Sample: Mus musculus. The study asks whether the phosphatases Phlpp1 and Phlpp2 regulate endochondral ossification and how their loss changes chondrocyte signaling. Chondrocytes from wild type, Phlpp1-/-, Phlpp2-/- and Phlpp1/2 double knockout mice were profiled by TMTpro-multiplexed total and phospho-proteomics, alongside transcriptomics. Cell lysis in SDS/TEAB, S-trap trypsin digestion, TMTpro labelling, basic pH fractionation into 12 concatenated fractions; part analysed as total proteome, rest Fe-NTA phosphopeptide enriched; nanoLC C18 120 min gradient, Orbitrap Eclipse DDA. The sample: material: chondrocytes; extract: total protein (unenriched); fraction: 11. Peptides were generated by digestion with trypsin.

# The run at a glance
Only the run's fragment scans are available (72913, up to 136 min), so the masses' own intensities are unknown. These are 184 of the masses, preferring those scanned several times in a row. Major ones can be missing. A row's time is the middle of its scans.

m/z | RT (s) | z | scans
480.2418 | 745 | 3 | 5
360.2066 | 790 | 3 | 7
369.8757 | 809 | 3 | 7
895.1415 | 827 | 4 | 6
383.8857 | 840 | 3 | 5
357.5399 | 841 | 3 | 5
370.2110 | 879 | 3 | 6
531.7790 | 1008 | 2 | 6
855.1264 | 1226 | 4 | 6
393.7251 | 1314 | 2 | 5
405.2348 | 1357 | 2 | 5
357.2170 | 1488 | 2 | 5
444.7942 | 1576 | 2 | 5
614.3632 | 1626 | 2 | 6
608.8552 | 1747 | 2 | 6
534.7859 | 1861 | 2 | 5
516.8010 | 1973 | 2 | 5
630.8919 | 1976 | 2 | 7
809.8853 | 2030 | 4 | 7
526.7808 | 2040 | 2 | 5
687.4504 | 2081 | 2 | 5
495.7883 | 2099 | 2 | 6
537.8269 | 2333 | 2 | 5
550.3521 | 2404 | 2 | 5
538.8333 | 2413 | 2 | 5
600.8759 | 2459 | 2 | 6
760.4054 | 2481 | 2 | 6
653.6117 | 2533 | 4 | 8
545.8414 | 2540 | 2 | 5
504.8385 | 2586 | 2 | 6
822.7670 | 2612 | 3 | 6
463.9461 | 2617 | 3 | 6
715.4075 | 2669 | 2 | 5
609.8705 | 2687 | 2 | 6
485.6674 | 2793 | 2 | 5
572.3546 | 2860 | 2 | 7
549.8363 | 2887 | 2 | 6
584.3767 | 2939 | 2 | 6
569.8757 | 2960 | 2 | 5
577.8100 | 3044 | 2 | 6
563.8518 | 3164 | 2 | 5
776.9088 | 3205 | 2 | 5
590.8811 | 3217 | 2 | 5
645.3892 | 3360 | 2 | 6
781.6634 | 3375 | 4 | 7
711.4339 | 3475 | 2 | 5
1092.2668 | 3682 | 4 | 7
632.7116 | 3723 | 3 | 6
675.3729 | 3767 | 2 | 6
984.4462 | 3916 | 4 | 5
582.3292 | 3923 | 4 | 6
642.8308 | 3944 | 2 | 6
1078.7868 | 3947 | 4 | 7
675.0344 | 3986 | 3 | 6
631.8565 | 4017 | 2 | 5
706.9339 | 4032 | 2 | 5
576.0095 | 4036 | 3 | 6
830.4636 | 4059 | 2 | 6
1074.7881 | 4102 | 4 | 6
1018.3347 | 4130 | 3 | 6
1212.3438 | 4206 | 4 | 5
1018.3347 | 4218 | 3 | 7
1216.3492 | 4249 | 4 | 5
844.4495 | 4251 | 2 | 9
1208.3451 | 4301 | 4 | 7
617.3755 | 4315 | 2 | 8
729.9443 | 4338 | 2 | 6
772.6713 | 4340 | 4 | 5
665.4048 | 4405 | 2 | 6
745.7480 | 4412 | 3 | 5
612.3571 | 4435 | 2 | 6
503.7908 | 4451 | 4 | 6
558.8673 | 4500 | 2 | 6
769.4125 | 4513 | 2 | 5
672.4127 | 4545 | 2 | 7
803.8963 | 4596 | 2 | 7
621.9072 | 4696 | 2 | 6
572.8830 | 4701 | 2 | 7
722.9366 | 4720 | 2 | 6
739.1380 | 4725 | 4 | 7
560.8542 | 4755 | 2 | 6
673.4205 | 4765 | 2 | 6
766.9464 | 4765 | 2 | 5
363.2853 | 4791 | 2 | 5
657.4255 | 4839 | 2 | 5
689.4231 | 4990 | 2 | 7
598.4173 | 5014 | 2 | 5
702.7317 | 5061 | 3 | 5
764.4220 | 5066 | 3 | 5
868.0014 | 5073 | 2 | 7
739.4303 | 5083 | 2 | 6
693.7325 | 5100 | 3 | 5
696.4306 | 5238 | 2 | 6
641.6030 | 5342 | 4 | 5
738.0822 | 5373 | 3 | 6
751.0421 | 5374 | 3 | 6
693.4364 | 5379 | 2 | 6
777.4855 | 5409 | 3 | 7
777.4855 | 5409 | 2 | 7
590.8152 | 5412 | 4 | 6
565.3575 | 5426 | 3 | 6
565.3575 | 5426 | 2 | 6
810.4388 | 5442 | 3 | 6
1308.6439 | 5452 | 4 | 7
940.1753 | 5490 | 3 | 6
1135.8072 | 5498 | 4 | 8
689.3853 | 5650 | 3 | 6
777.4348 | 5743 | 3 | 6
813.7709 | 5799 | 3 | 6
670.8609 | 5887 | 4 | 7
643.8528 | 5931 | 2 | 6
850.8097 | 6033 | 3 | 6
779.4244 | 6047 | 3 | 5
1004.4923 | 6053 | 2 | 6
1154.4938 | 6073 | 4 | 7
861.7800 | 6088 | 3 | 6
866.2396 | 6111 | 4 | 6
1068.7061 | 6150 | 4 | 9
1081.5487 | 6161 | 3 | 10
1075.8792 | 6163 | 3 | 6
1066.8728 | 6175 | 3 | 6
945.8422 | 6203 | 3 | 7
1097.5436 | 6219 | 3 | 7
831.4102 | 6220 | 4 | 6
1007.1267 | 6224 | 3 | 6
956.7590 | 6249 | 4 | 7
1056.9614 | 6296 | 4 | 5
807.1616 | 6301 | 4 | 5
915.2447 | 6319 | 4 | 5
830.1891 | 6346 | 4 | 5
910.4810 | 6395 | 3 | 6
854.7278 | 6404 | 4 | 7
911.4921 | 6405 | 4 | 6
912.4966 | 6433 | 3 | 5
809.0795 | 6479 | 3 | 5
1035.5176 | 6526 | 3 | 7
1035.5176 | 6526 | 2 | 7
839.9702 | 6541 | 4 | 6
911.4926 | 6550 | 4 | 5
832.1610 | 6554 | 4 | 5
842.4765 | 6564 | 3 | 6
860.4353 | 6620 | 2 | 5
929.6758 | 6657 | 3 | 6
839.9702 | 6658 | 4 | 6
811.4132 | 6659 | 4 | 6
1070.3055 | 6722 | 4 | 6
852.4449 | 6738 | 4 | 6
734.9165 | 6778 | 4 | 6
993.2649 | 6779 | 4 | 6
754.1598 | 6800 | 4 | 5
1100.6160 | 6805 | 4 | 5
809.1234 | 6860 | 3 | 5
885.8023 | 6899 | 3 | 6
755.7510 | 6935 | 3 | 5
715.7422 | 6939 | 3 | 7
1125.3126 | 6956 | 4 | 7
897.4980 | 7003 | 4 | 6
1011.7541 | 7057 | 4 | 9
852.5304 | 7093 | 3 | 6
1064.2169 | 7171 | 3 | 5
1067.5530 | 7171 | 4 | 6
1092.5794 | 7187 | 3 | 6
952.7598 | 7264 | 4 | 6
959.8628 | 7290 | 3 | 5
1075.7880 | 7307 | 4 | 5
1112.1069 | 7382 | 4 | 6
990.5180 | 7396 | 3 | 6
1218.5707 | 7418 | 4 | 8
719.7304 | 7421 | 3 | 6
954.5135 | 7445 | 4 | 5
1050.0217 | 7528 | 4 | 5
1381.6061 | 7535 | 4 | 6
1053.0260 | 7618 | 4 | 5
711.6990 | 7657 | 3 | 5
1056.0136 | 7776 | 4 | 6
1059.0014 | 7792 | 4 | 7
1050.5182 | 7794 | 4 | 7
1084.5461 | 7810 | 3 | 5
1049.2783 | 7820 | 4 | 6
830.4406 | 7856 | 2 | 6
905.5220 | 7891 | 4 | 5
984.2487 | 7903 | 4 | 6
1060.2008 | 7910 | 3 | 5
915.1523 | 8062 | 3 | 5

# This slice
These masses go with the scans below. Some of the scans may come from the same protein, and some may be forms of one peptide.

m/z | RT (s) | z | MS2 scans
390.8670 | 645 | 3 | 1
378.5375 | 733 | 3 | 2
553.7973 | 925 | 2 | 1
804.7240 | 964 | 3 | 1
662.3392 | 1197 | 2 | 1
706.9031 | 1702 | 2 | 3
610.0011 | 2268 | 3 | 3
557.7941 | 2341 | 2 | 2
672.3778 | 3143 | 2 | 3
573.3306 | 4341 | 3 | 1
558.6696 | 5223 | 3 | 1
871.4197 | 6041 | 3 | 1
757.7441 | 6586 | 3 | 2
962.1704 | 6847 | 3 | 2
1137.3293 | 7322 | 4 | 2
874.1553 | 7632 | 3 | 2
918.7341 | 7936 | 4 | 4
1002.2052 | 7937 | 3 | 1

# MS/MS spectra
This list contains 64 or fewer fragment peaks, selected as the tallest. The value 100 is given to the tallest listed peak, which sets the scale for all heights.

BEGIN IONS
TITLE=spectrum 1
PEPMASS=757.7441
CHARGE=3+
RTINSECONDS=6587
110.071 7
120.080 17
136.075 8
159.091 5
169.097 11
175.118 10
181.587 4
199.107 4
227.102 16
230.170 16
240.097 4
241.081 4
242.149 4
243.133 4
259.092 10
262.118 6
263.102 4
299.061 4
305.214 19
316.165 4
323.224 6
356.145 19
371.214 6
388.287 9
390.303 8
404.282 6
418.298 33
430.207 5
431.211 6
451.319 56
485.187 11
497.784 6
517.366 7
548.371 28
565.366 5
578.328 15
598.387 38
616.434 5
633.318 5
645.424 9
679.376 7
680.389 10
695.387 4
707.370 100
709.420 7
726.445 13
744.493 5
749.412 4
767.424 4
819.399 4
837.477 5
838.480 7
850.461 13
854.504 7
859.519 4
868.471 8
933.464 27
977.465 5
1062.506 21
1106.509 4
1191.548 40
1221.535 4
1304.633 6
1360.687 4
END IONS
Fragment ions: 120.080 is Imm-F, 199.107 is internal-EP-CO, 227.102 is internal-EP, 241.081 is internal-EE-H2O, 242.149 is internal-LQ, 243.133 is internal-EL, 259.092 is internal-EE, 305.214 is tag ion, 356.145 is internal-EPE, 390.303 is a1, 418.298 is b1, 451.319 is y1, 485.187 is internal-EPEE, 578.328 is b2, 598.387 is y2, 679.376 is a3, 707.370 is b3, 709.420 is y3-NH3, 726.445 is y3, 837.477 is y4-NH3, 854.504 is y4, 933.464 is b5, 1062.506 is b6, 1191.548 is b7, 1304.633 is b8
Putative peptide: [TMTpro]-LC[Carbamidomethyl]EPEEELLQQFK[TMTpro]
How sure: very high
Alternatives: -
From: Inner nuclear membrane protein Man1 (Lemd3, D3YU56)
Probable second peptide in the scan: [TMTpro]-LFDSTIADEGTWTLEDR/3 at m/z 758.38, with 175.118 is y1, 565.366 is b2, 633.318 is y5, 680.389 is b3, 767.424 is b4, 819.399 is y6, 868.471 is b5, 977.465 is y8, 1106.509 is y9, 1221.535 is y10

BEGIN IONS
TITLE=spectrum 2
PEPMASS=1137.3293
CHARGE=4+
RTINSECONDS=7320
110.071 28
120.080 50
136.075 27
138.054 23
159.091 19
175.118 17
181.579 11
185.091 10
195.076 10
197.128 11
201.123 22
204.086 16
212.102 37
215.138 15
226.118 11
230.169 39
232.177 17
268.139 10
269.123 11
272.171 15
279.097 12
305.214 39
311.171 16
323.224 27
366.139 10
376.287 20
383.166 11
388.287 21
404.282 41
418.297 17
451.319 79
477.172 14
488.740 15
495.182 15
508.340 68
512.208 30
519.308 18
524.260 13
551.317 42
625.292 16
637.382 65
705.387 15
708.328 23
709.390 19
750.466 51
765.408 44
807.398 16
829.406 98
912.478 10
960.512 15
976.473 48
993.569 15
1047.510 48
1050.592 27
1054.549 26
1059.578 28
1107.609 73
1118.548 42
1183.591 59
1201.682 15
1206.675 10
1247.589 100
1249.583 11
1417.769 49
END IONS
Fragment ions: 120.080 is Imm-F, 136.075 is Imm-Y, 159.091 is Imm-W, 197.128 is internal-LT-H2O, 201.123 is internal-TV, 212.102 is internal-NP, 215.138 is internal-LT, 269.123 is internal-PGN, 279.097 is internal-YD, 305.214 is tag ion, 311.171 is internal-PNV, 376.287 is a1, 383.166 is internal-PGNN, 404.282 is b1, 451.319 is y1, 508.340 is y2, 512.208 is internal-PGNNE, 551.317 is b2, 625.292 is internal-PGNNEL, 637.382 is y3, 709.390 is y11 2+, 750.466 is y4, 765.408 is b4-CH4SO, 829.406 is b4, 912.478 is b5-CH4SO, 976.473 is b5, 993.569 is y6, 1047.510 is b6, 1050.592 is y7, 1054.549 is b7-CH4SO, 1107.609 is y8, 1118.548 is b7, 1183.591 is b8-CH4SO, 1206.675 is y9, 1247.589 is b8, 1417.769 is y11
Putative peptide: [TMTpro]-VM[Oxidation]YDFAAEPGNNELTVTEGEIITVTNPNVGGGWLEGK[TMTpro]
How sure: high
Alternatives: -
From: Sorting nexin-9 (Snx9, Q91VH2)

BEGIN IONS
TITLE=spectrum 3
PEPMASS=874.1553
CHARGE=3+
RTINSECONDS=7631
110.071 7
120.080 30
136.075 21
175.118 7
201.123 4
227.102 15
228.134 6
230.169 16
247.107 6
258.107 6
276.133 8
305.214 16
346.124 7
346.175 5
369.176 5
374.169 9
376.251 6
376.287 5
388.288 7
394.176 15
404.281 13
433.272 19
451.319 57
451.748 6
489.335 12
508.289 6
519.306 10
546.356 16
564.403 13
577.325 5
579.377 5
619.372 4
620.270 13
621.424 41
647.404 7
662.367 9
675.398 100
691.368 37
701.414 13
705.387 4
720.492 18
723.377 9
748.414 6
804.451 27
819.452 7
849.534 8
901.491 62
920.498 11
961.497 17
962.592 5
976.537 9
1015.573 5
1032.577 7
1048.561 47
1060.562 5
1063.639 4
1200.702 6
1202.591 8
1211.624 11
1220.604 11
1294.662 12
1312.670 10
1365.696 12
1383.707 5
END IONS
Fragment ions: 120.080 is Imm-F, 136.075 is Imm-Y, 227.102 is internal-EP, 258.107 is internal-QE, 276.133 is internal-FQ, 305.214 is tag ion, 374.169 is internal-PEF, 433.272 is b1, 451.319 is y1, 546.356 is b2, 564.403 is y2, 619.372 is y8 2+, 621.424 is y3, 647.404 is a3, 675.398 is b3, 720.492 is y4, 849.534 is y5, 901.491 is b5, 1048.561 is b6, 1211.624 is b7, 1294.662 is b8-H2O, 1312.670 is b8, 1365.696 is b9-H2O, 1383.707 is b9
Putative peptide: [TMTpro]-QLEPEFYTALFQEVGLK[TMTpro]
How sure: very high
Alternatives: -
From: Ral GTPase-activating protein subunit beta (Ralgapb, Q8BQZ4)

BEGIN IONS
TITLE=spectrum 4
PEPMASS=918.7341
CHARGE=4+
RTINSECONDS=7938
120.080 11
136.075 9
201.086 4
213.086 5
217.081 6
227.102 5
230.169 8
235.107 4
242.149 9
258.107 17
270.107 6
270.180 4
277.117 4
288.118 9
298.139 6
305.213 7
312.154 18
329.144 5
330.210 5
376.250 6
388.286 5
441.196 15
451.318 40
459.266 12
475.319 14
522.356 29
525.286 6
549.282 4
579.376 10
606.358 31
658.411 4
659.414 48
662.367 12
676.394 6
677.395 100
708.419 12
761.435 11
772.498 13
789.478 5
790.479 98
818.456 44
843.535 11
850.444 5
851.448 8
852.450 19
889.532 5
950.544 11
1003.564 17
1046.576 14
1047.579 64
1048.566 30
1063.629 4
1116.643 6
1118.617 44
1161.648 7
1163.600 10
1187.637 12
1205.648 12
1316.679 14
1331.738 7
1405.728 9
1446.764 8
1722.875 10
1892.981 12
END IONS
Fragment ions: 120.080 is Imm-F, 305.213 is tag ion, 451.318 is y1, 549.282 is b2, 579.376 is y2, 662.367 is b3, 708.419 is y3, 761.435 is b4, 818.456 is b5, 950.544 is y5, 1048.566 is b7, 1063.629 is y6, 1161.648 is b8
Putative peptide: [TMTpro]-DELVGVMIFSTMEPEAPDLDLIEIEQK[TMTpro] selected as M+2
How sure: high
Alternatives: -
From: Sorting nexin-9 (Snx9, Q91VH2)

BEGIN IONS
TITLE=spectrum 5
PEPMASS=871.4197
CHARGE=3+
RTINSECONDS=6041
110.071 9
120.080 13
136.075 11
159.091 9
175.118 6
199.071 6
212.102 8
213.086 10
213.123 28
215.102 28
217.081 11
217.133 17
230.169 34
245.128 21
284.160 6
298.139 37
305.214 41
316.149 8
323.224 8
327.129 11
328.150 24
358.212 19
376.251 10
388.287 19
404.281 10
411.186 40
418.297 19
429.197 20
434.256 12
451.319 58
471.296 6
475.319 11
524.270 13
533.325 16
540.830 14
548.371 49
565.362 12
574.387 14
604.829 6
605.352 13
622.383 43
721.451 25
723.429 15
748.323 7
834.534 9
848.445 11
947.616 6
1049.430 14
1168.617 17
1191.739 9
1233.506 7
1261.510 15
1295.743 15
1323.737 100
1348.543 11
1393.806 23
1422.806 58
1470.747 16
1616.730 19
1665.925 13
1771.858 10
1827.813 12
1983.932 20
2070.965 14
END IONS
Fragment ions: 120.080 is Imm-F, 159.091 is Imm-W, 213.123 is b2, 298.139 is internal-VDT-H2O, 305.214 is tag ion, 316.149 is internal-VDT, 328.150 is b3, 411.186 is b4-H2O, 429.197 is b4, 451.319 is y1, 524.270 is b5-H2O, 604.829 is y8 2+, 723.429 is y4, 1470.747 is y10, 1771.858 is y12, 1983.932 is y14, 2070.965 is y15
Putative peptide: [Acetyl]-AVDTLSPDWDFDRVDDGSQK[TMTpro]
How sure: very high
Alternatives: -
From: WASH complex subunit 4 (Washc4, Q3UMB9)
Probable second peptide in the scan: [TMTpro]-VK[TMTpro]EDENVPFLLVGNK[TMTpro]/3 at m/z 871.85, with 565.362 is y2, 622.383 is y3, 721.451 is y4, 834.534 is y5, 947.616 is y6, 1191.739 is y8, 1323.737 is b6, 1422.806 is b7

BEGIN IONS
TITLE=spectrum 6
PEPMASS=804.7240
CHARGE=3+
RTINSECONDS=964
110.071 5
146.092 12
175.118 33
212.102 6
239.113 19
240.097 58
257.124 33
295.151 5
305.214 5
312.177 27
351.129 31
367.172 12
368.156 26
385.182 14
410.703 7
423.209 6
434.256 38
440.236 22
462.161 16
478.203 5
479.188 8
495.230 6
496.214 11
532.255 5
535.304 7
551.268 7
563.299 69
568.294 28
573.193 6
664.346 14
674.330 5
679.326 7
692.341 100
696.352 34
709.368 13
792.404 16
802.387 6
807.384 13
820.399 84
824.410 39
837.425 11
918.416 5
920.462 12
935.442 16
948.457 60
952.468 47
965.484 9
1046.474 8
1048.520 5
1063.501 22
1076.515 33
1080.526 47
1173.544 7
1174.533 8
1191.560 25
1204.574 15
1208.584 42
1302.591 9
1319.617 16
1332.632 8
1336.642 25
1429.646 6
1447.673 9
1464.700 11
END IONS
Fragment ions: 110.071 is Imm-H, 175.118 is y1, 257.124 is internal-QQ, 295.151 is y2-NH3, 305.214 is tag ion, 312.177 is y2, 385.182 is internal-QQQ, 423.209 is y3-NH3, 434.256 is b1, 440.236 is y3, 532.255 is y8-NH3 2+, 535.304 is a2, 551.268 is y4-NH3, 563.299 is b2, 568.294 is y4, 664.346 is a3, 674.330 is b3-H2O, 679.326 is y5-NH3, 692.341 is b3, 696.352 is y5, 792.404 is a4, 802.387 is b4-H2O, 807.384 is y6-NH3, 820.399 is b4, 824.410 is y6, 920.462 is a5, 935.442 is y7-NH3, 948.457 is b5, 952.468 is y7, 1048.520 is a6, 1063.501 is y8-NH3, 1076.515 is b6, 1080.526 is y8, 1191.560 is y9-NH3, 1204.574 is b7, 1208.584 is y9, 1319.617 is y10-NH3, 1332.632 is b8, 1336.642 is y10, 1447.673 is y11-NH3, 1464.700 is y11
Putative peptide: [TMTpro]-EEEQQQQQQQQQQQHR
How sure: very high
Alternatives: -
From: Inner nuclear membrane protein Man1 (Lemd3, D3YU56)

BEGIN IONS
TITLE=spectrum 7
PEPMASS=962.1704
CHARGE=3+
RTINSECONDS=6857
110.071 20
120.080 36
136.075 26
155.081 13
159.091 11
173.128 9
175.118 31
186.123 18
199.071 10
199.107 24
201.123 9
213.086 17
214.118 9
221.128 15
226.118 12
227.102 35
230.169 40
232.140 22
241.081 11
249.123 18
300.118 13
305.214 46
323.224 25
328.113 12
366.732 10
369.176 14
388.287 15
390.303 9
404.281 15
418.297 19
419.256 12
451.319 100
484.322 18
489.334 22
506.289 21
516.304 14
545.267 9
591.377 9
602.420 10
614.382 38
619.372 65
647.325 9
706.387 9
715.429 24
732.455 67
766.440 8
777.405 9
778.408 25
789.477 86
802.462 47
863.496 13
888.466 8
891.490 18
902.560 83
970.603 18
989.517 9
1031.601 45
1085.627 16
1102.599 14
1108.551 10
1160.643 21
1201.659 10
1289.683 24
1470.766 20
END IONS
Fragment ions: 120.080 is Imm-F, 136.075 is Imm-Y, 173.128 is internal-SL-CO, 201.123 is internal-SL, 221.128 is internal-TF-CO, 249.123 is internal-TF, 305.214 is tag ion, 419.256 is b1, 451.319 is y1, 506.289 is b2, 591.377 is a3, 614.382 is y2, 619.372 is b3, 715.429 is y3, 732.455 is b4, 789.477 is b5, 802.462 is y4, 902.560 is b6, 1031.601 is b7, 1160.643 is b8, 1289.683 is b9
Putative peptide: [TMTpro]-NSLLGLEEESETFESISTYK[TMTpro]
How sure: very high
Alternatives: -
From: Sulfate transporter (Slc26a2, Q62273)

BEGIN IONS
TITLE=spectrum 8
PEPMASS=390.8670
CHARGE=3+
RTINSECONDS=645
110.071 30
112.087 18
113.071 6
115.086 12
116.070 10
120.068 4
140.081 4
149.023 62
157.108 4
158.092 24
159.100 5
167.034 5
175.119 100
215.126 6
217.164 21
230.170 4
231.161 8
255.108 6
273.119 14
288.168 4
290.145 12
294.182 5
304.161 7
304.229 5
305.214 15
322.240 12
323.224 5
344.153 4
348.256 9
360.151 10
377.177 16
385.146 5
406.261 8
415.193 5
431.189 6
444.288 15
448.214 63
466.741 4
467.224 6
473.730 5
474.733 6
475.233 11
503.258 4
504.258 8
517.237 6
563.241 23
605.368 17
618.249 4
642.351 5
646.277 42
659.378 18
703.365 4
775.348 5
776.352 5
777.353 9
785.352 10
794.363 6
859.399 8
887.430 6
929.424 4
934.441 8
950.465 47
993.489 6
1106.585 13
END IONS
Fragment ions: 112.087 is Imm-R-NH3, 157.108 is y1-H2O, 158.092 is y1-NH3, 175.119 is y1, 231.161 is b1 2+, 273.119 is y2-NH3, 290.145 is y2, 305.214 is tag ion, 360.151 is y3-NH3, 377.177 is y3, 431.189 is y4-NH3, 448.214 is y4, 563.241 is y5, 646.277 is y6-CH4SO, 659.378 is b3-CH4SO
Putative peptide: [TMTpro]-RM[Oxidation]DASDR
How sure: very high
Alternatives: -
From: Aldehyde dehydrogenase, mitochondrial (Aldh2, P47738)

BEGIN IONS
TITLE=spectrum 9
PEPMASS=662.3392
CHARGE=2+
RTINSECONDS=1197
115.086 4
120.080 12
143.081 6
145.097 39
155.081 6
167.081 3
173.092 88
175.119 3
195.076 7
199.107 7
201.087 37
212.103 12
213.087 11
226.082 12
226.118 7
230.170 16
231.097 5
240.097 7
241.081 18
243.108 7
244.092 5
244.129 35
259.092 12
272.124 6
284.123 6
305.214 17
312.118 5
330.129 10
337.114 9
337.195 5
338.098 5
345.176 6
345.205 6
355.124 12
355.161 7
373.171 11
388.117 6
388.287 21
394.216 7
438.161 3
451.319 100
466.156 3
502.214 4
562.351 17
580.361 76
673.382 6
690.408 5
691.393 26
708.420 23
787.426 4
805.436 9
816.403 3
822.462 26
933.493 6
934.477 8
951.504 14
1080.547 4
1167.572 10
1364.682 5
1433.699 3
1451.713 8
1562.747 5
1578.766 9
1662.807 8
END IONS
Fragment ions: 115.086 is internal-AA-CO, 143.081 is internal-AA, 145.097 is a2, 155.081 is b2-H2O, 173.092 is b2, 201.087 is internal-AE, 226.082 is internal-EN-H2O, 226.118 is b3-H2O, 231.097 is internal-EE-CO, 241.081 is internal-EE-H2O, 243.108 is internal-NQ, 244.092 is internal-EN, 244.129 is b3, 259.092 is internal-EE, 272.124 is internal-AAE, 305.214 is tag ion, 312.118 is internal-AEE-H2O, 330.129 is internal-AEE, 345.176 is a4, 355.161 is b4-H2O, 373.171 is b4, 451.319 is y1, 502.214 is b5, 562.351 is y2-H2O, 580.361 is y2, 690.408 is y3-H2O, 691.393 is y3-NH3, 708.420 is y3, 805.436 is y4-NH3, 822.462 is y4, 933.493 is y5-H2O, 934.477 is y5-NH3, 951.504 is y5, 1080.547 is y6
Putative peptide: TAAEENQEK[TMTpro]
How sure: very high
Alternatives: -
From: WASH complex subunit 4 (Washc4, Q3UMB9)

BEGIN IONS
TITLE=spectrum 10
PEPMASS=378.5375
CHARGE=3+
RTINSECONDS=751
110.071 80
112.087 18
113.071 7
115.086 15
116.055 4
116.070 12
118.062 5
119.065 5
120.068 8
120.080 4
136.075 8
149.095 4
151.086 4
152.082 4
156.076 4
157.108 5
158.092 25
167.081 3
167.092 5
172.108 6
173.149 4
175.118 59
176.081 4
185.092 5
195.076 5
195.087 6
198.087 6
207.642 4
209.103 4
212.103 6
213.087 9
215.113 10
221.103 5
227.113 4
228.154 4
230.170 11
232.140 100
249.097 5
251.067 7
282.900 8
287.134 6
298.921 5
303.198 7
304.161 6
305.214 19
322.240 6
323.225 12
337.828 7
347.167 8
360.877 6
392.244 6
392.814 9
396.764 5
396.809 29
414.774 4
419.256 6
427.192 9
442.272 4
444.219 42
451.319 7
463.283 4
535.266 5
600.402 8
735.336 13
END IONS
Fragment ions: 112.087 is Imm-R-NH3, 157.108 is y1-H2O, 158.092 is y1-NH3, 175.118 is y1, 215.113 is y2-NH3, 232.140 is y2, 305.214 is tag ion, 347.167 is y3, 419.256 is b1, 427.192 is y4-NH3, 444.219 is y4
Putative peptide: [TMTpro]-NRDPDGR
How sure: high
Alternatives: -
From: Cyclin-Y (Ccny, Q8BGU5)

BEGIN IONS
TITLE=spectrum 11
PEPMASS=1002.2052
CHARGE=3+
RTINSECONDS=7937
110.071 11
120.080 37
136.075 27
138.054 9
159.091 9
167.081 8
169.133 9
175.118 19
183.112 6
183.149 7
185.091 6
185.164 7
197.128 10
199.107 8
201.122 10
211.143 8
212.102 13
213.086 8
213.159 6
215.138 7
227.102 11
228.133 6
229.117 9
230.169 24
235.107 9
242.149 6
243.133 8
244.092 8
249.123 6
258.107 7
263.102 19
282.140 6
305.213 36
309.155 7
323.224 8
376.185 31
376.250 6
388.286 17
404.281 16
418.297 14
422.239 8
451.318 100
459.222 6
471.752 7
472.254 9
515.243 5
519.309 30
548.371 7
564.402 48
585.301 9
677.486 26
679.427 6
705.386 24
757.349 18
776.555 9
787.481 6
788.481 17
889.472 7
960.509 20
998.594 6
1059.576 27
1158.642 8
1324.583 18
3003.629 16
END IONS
Fragment ions: no assignments
Putative peptide: none found

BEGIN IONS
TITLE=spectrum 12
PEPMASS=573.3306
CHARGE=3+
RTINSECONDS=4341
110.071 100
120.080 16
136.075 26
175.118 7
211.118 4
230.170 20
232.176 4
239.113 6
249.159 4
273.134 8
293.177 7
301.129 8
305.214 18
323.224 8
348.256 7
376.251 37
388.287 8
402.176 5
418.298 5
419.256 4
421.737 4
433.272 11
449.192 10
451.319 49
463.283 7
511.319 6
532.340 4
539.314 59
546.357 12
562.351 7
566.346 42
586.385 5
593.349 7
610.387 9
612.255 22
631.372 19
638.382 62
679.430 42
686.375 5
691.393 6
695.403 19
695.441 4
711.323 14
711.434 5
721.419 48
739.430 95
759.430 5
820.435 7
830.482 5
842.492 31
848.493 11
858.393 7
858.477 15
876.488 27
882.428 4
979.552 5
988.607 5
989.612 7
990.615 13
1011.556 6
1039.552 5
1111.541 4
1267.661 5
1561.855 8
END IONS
Fragment ions: 110.071 is Imm-H, 136.075 is Imm-Y, 211.118 is internal-TH-CO, 239.113 is internal-TH, 273.134 is internal-HY-CO, 301.129 is internal-HY, 305.214 is tag ion, 348.256 is a1, 376.251 is b1, 402.176 is internal-THY, 451.319 is y1, 511.319 is a2, 539.314 is b2, 566.346 is y2, 610.387 is a3, 638.382 is b3, 679.430 is y3, 711.434 is a4, 721.419 is b4-H2O, 739.430 is b4, 842.492 is y4, 848.493 is a5, 858.477 is b5-H2O, 876.488 is b5, 979.552 is y5, 1011.556 is a6, 1039.552 is b6, 1267.661 is b8
Putative peptide: [TMTpro]-AYVTHYLDK[TMTpro]
How sure: very high
Alternatives: -
From: WASH complex subunit 4 (Washc4, Q3UMB9)

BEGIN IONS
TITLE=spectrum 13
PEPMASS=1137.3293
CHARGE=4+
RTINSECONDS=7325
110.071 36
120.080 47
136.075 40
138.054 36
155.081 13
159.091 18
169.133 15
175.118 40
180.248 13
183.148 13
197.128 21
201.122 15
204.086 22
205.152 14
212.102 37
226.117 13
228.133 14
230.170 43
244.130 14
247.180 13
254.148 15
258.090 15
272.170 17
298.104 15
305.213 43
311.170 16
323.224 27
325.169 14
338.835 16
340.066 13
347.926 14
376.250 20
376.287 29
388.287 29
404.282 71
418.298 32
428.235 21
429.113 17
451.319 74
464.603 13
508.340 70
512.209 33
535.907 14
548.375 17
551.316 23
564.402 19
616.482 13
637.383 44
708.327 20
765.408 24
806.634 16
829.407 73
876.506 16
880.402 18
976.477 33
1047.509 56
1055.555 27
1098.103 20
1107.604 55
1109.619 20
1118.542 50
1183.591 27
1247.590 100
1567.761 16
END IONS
The same precursor as scan 2 and at about the same time. The peaks in common include that scan's b5, b6, b7, b8, y1, y2, y3 and y8.
Fragment ions: 120.080 is Imm-F, 136.075 is Imm-Y, 155.081 is internal-PG, 159.091 is Imm-W, 201.122 is internal-TV, 212.102 is internal-NP, 305.213 is tag ion, 311.170 is internal-PNV, 376.287 is a1, 404.282 is b1, 451.319 is y1, 508.340 is y2, 512.209 is internal-PGNNE, 551.316 is b2, 637.383 is y3, 765.408 is b4-CH4SO, 829.407 is b4, 976.477 is b5, 1047.509 is b6, 1107.604 is y8, 1118.542 is b7, 1183.591 is b8-CH4SO, 1247.590 is b8
Putative peptide: [TMTpro]-VM[Oxidation]YDFAAEPGNNELTVTEGEIITVTNPNVGGGWLEGK[TMTpro]
How sure: high
Alternatives: -
From: Sorting nexin-9 (Snx9, Q91VH2)

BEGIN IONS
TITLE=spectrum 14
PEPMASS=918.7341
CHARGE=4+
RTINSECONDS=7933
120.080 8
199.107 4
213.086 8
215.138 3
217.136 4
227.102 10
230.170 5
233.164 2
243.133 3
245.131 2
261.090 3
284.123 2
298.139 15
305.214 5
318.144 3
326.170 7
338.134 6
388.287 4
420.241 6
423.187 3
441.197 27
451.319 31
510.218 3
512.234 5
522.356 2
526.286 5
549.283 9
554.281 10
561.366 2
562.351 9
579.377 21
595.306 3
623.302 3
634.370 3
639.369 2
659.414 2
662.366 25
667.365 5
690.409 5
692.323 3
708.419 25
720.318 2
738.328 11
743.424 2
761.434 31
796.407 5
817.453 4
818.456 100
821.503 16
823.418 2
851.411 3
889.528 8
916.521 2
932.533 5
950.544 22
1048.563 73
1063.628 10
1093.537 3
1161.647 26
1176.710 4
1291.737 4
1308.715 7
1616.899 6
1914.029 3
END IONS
Fragment ions: 120.080 is Imm-F, 199.107 is internal-EP-CO, 213.086 is internal-PD, 215.138 is internal-EL-CO, 217.136 is internal-MI-CO, 227.102 is internal-EP, 243.133 is internal-EL, 245.131 is internal-MI, 261.090 is internal-ME, 284.123 is internal-APD, 298.139 is internal-PEA, 305.214 is tag ion, 326.170 is internal-PDL, 420.241 is b1, 441.197 is internal-PDLD, 451.319 is y1, 510.218 is internal-PEAPD, 549.283 is b2, 554.281 is internal-PDLDL, 561.366 is y2-H2O, 562.351 is y2-NH3, 579.377 is y2, 623.302 is internal-PEAPDL, 634.370 is a3, 662.366 is b3, 667.365 is internal-PDLDLI, 690.409 is y3-H2O, 708.419 is y3, 743.424 is b4-H2O, 761.434 is b4, 818.456 is b5, 821.503 is y4, 932.533 is y5-H2O, 950.544 is y5, 1048.563 is b7, 1063.628 is y6, 1161.647 is b8, 1176.710 is y7, 1291.737 is y8, 1308.715 is b9, 1616.899 is y11, 1914.029 is y14
Putative peptide: [TMTpro]-DELVGVMIFSTMEPEAPDLDLIEIEQK[TMTpro] selected as M+2
How sure: very high
Alternatives: -
From: Sorting nexin-9 (Snx9, Q91VH2)

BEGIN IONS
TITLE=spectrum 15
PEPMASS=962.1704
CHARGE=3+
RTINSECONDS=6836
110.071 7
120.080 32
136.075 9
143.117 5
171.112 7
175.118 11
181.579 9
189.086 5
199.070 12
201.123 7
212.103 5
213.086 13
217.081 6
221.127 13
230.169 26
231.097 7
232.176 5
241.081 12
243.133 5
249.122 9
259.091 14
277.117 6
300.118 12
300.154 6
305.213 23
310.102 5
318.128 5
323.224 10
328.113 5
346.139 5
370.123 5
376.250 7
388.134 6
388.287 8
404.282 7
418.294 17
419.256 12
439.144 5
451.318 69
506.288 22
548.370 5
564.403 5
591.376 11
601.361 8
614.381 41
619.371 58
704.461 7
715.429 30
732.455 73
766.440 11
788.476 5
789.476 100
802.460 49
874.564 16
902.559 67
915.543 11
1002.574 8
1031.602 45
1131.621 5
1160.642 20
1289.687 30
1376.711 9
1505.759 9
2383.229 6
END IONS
Same precursor as scan 7 and at about the same time. Recurring here: that scan's b6, b7, b8, b9, y1, y2, y3 and y4.
Fragment ions: 120.080 is Imm-F, 136.075 is Imm-Y, 143.117 is internal-LG-CO, 171.112 is internal-LG, 189.086 is internal-ST, 199.070 is internal-ES-H2O, 201.123 is internal-SL, 213.086 is internal-ET-H2O, 217.081 is internal-ES, 221.127 is internal-TF-CO, 231.097 is internal-ET, 241.081 is internal-EE-H2O, 243.133 is internal-LE, 249.122 is internal-TF, 259.091 is internal-EE, 277.117 is internal-FE, 300.118 is internal-SET-H2O, 300.154 is internal-GLE, 305.213 is tag ion, 318.128 is internal-SET, 370.123 is internal-EEE-H2O, 388.134 is internal-EEE, 419.256 is b1, 451.318 is y1, 506.288 is b2, 591.376 is a3, 601.361 is b3-H2O, 614.381 is y2, 619.371 is b3, 704.461 is a4, 715.429 is y3, 732.455 is b4, 789.476 is b5, 802.460 is y4, 874.564 is a6, 902.559 is b6, 915.543 is y5, 1002.574 is y6, 1031.602 is b7, 1131.621 is y7, 1160.642 is b8, 1289.687 is b9, 1376.711 is b10, 1505.759 is b11
Putative peptide: [TMTpro]-NSLLGLEEESETFESISTYK[TMTpro]
How sure: very high
Alternatives: -
From: Sulfate transporter (Slc26a2, Q62273)

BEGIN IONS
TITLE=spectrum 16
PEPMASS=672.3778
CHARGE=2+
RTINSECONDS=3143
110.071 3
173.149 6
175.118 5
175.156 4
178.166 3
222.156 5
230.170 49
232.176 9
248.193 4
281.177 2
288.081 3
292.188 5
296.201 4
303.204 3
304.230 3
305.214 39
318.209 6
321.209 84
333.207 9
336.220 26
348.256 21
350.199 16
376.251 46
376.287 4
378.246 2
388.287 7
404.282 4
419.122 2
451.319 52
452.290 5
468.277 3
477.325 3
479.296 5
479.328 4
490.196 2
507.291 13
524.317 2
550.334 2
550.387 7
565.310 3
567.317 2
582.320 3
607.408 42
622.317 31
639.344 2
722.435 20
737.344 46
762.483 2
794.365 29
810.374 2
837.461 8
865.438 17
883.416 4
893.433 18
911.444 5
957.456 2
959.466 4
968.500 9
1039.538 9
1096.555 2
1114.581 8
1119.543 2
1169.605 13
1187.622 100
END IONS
Fragment ions: 288.081 is internal-DDG, 305.214 is tag ion, 348.256 is a1, 376.251 is b1, 419.122 is internal-MDDG, 451.319 is y1, 479.296 is a2, 507.291 is b2, 550.387 is y2, 607.408 is y3, 622.317 is b3, 722.435 is y4, 737.344 is b4, 794.365 is b5, 837.461 is y5, 865.438 is a6, 893.433 is b6, 968.500 is y6
Putative peptide: [TMTpro]-AMDDGVK[TMTpro]
How sure: very high
Alternatives: -
From: Sorting nexin-9 (Snx9, Q91VH2)

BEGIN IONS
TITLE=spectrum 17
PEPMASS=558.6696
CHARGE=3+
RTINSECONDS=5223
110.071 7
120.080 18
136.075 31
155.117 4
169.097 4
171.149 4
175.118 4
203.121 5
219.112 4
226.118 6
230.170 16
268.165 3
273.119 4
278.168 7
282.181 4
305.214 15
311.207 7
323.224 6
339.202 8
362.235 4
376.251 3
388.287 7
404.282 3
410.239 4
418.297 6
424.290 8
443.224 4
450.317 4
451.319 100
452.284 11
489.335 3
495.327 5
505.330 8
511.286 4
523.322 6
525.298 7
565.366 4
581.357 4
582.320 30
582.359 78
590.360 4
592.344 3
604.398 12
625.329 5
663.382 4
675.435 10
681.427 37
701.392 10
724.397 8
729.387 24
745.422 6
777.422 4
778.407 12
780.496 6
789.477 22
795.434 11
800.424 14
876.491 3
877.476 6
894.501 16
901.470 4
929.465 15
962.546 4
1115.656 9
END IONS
Fragment ions: 169.097 is internal-PA, 226.118 is internal-GPA, 268.165 is b3, 273.119 is internal-TGN, 282.181 is internal-PAL, 305.214 is tag ion, 311.207 is a4, 339.202 is b4, 424.290 is a5, 451.319 is y1, 452.284 is b5, 495.327 is a6, 511.286 is internal-PALATG, 523.322 is b6, 582.359 is y2, 663.382 is b8-H2O, 681.427 is y3, 777.422 is b9-H2O, 778.407 is b9-NH3, 780.496 is y4, 795.434 is b9, 876.491 is b10-H2O, 877.476 is b10-NH3, 894.501 is b10
Putative peptide: LGPALATGNVVVMK[TMTpro]
How sure: very high
Alternatives: -
From: Aldehyde dehydrogenase, mitochondrial (Aldh2, P47738)

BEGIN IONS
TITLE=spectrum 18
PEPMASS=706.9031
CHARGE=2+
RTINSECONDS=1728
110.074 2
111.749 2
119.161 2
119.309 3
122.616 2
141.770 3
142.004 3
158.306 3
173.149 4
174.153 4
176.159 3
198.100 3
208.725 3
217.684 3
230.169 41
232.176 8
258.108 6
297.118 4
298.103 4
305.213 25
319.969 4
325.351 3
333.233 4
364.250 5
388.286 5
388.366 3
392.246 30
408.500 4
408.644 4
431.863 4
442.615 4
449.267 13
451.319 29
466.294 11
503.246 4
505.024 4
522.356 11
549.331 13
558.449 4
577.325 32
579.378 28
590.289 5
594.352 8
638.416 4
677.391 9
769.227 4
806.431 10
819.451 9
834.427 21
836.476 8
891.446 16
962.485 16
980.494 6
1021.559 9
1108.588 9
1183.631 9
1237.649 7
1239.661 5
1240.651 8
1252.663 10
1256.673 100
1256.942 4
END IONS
Fragment ions: 258.108 is internal-EGA, 305.213 is tag ion, 364.250 is a1, 392.246 is b1, 449.267 is b2, 451.319 is y1, 522.356 is y2, 549.331 is a3, 577.325 is b3, 579.378 is y3, 806.431 is a5, 819.451 is y5-NH3, 834.427 is b5, 836.476 is y5, 891.446 is b6, 962.485 is b7, 1021.559 is y7
Putative peptide: [TMTpro]-SGQQEGAK[TMTpro]
How sure: very high
Alternatives: -
From: Aldehyde dehydrogenase, mitochondrial (Aldh2, P47738)

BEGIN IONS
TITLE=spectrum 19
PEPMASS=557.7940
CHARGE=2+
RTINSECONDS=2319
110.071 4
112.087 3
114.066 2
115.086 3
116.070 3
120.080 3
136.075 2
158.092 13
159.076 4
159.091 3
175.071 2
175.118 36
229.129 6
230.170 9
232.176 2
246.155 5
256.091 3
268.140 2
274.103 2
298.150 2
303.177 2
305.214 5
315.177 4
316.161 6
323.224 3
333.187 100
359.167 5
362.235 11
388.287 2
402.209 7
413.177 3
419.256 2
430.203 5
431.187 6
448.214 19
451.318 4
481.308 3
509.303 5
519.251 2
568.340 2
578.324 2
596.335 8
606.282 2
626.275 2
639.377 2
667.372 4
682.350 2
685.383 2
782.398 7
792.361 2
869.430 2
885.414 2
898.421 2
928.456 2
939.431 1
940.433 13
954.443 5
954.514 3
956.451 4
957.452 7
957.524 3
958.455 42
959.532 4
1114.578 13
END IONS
Fragment ions: 112.087 is Imm-R-NH3, 120.080 is Imm-F, 158.092 is y1-NH3, 159.076 is internal-AS, 175.118 is y1, 229.129 is y2-NH3, 246.155 is y2, 256.091 is internal-ASD-H2O, 274.103 is internal-ASD, 305.214 is tag ion, 315.177 is y3-H2O, 316.161 is y3-NH3, 333.187 is y3, 362.235 is b1, 430.203 is y4-H2O, 431.187 is y4-NH3, 448.214 is y4, 481.308 is a2, 509.303 is b2, 606.282 is y6, 639.377 is a4, 667.372 is b4, 782.398 is b5, 869.430 is b6, 1114.578 is parent
Putative peptide: [TMTpro]-GFASDSAR
How sure: moderate
Alternatives: -

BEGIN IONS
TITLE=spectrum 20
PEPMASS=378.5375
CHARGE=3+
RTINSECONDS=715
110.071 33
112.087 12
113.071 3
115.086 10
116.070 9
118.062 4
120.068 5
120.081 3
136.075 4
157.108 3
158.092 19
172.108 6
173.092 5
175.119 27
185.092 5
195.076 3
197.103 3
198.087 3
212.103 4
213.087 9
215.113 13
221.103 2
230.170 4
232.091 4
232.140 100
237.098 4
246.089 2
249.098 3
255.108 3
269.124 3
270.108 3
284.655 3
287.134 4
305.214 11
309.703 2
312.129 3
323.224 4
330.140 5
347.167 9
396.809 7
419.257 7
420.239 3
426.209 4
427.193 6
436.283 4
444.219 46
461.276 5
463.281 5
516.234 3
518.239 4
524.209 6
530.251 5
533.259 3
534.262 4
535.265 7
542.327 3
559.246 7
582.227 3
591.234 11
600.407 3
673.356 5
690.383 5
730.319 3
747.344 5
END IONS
Same precursor as scan 10. Shared peaks include that scan's b1, y1, y2, y3 and y4.
Fragment ions: 112.087 is Imm-R-NH3, 157.108 is y1-H2O, 158.092 is y1-NH3, 175.119 is y1, 185.092 is internal-DP-CO, 213.087 is internal-DP, 215.113 is y2-NH3, 232.140 is y2, 270.108 is internal-PDG, 305.214 is tag ion, 330.140 is y3-NH3, 347.167 is y3, 419.257 is b1, 426.209 is y4-H2O, 427.193 is y4-NH3, 444.219 is y4, 559.246 is y5, 673.356 is b3-NH3, 690.383 is b3
Putative peptide: [TMTpro]-NRDPDGR
How sure: very high
Alternatives: -
From: Cyclin-Y (Ccny, Q8BGU5)

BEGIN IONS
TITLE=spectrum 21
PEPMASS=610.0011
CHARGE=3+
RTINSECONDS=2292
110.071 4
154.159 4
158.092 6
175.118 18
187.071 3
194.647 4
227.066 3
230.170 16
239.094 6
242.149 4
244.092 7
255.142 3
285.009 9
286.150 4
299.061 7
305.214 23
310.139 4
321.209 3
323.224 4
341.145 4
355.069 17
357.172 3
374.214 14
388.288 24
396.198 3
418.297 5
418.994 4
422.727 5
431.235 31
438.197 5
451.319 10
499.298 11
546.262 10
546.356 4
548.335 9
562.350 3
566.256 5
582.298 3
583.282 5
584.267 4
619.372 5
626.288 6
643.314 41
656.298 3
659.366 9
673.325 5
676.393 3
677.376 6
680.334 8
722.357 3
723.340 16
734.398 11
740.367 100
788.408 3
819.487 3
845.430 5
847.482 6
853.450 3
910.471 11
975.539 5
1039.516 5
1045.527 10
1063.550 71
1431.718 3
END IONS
Fragment ions: no assignments
Putative peptide: no confident match

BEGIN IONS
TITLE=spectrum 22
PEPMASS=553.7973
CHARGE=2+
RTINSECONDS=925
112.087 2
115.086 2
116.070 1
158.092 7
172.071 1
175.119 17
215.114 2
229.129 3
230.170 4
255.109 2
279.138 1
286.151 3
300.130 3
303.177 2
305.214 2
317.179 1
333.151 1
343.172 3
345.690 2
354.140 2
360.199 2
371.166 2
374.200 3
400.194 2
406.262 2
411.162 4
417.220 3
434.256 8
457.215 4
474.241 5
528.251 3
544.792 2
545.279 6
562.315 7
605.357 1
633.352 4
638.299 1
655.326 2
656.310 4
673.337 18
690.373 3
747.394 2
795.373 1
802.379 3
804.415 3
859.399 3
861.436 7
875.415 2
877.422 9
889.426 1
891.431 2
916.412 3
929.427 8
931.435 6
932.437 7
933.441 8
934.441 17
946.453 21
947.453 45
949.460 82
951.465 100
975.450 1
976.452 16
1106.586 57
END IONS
Fragment ions: 112.087 is Imm-R-NH3, 158.092 is y1-NH3, 172.071 is internal-GGG, 175.119 is y1, 229.129 is y2-NH3, 286.151 is y3-NH3, 303.177 is y3, 305.214 is tag ion, 343.172 is y4-NH3, 360.199 is y4, 400.194 is y5-NH3, 406.262 is a1, 417.220 is y5, 434.256 is b1, 457.215 is y6-NH3, 474.241 is y6, 528.251 is y7-NH3, 544.792 is parent-H2O 2+, 545.279 is y7, 562.315 is b2, 605.357 is a3, 633.352 is b3, 656.310 is y8-NH3, 673.337 is y8, 690.373 is b4, 747.394 is b5, 804.415 is b6, 861.436 is b7, 1106.586 is parent
Putative peptide: [TMTpro]-EQAGGGGAR
How sure: very high
Alternatives: -
From: Inner nuclear membrane protein Man1 (Lemd3, D3YU56)

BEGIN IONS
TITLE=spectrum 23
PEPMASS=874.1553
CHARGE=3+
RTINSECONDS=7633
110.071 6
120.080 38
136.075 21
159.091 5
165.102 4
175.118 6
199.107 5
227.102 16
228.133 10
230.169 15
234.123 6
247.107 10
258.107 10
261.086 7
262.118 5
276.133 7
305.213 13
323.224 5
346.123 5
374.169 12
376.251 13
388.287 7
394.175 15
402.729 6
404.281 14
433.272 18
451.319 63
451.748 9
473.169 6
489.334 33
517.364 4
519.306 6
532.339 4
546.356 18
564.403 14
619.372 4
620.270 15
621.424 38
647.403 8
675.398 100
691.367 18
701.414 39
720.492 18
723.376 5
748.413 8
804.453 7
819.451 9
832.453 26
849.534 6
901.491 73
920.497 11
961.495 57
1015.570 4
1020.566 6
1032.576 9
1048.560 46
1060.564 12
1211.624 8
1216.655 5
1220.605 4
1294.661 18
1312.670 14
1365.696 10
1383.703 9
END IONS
The same precursor as scan 3 and at about the same time. The peaks in common include scan 3's b8, b9, y1, y2, y3, y4, y5 and y8 2+.
Fragment ions: 120.080 is Imm-F, 136.075 is Imm-Y, 199.107 is internal-EP-CO, 227.102 is internal-EP, 258.107 is internal-QE, 276.133 is internal-FQ, 305.213 is tag ion, 374.169 is internal-PEF, 433.272 is b1, 451.319 is y1, 546.356 is b2, 564.403 is y2, 619.372 is y8 2+, 621.424 is y3, 647.403 is a3, 675.398 is b3, 720.492 is y4, 849.534 is y5, 901.491 is b5, 1020.566 is a6, 1048.560 is b6, 1211.624 is b7, 1294.661 is b8-H2O, 1312.670 is b8, 1365.696 is b9-H2O, 1383.703 is b9
Putative peptide: [TMTpro]-QLEPEFYTALFQEVGLK[TMTpro]
How sure: very high
Alternatives: -
From: Ral GTPase-activating protein subunit beta (Ralgapb, Q8BQZ4)

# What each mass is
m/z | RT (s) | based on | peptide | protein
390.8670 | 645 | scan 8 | [TMTpro]-RM[Oxidation]DASDR | Aldh2
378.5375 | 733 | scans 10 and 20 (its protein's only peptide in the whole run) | [TMTpro]-NRDPDGR | Ccny (rests on one peptide)
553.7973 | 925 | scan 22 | [TMTpro]-EQAGGGGAR | Lemd3
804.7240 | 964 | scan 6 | [TMTpro]-EEEQQQQQQQQQQQHR | Lemd3
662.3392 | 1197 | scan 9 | TAAEENQEK[TMTpro] | Washc4
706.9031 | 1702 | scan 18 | [TMTpro]-SGQQEGAK[TMTpro] | Aldh2
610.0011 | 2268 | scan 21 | not assigned | -
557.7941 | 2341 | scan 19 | [TMTpro]-GFASDSAR (uncertain) | -
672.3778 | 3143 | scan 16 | [TMTpro]-AMDDGVK[TMTpro] | Snx9
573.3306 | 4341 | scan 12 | [TMTpro]-AYVTHYLDK[TMTpro] | Washc4
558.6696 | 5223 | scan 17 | LGPALATGNVVVMK[TMTpro] | Aldh2
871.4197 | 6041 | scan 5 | [Acetyl]-AVDTLSPDWDFDRVDDGSQK[TMTpro] | Washc4
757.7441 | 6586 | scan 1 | [TMTpro]-LC[Carbamidomethyl]EPEEELLQQFK[TMTpro] | Lemd3
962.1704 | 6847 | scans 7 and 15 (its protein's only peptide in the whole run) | [TMTpro]-NSLLGLEEESETFESISTYK[TMTpro] | Slc26a2 (rests on one peptide)
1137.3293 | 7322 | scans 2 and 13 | [TMTpro]-VM[Oxidation]YDFAAEPGNNELTVTEGEIITVTNPNVGGGWLEGK[TMTpro] | Snx9
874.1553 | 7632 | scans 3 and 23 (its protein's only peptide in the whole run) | [TMTpro]-QLEPEFYTALFQEVGLK[TMTpro] | Ralgapb (rests on one peptide)
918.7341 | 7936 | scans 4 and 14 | [TMTpro]-DELVGVMIFSTMEPEAPDLDLIEIEQK[TMTpro] selected as M+2 | Snx9
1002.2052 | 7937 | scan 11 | not assigned | -

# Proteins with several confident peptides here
- Scans 1, 6 and 22: 3 peptides of Inner nuclear membrane protein Man1 (Lemd3, D3YU56). These scans cover residues 49-64, 148-156 and 454-466 of its 940 residues.
- Scans 2, 4, 13, 14 and 16: 3 peptides of Sorting nexin-9 (Snx9, Q91VH2). These scans cover residues 7-43, 372-398 and 408-414 of its 595 residues.
- Scans 5, 9 and 12: 3 peptides of WASH complex subunit 4 (Washc4, Q3UMB9). These scans cover residues 2-21, 727-735 and 1139-1147 of its 1173 residues.
- Scans 8, 17 and 18: 3 peptides of Aldehyde dehydrogenase, mitochondrial (Aldh2, P47738). These scans cover residues 97-103, 198-211 and 378-385 of its 519 residues.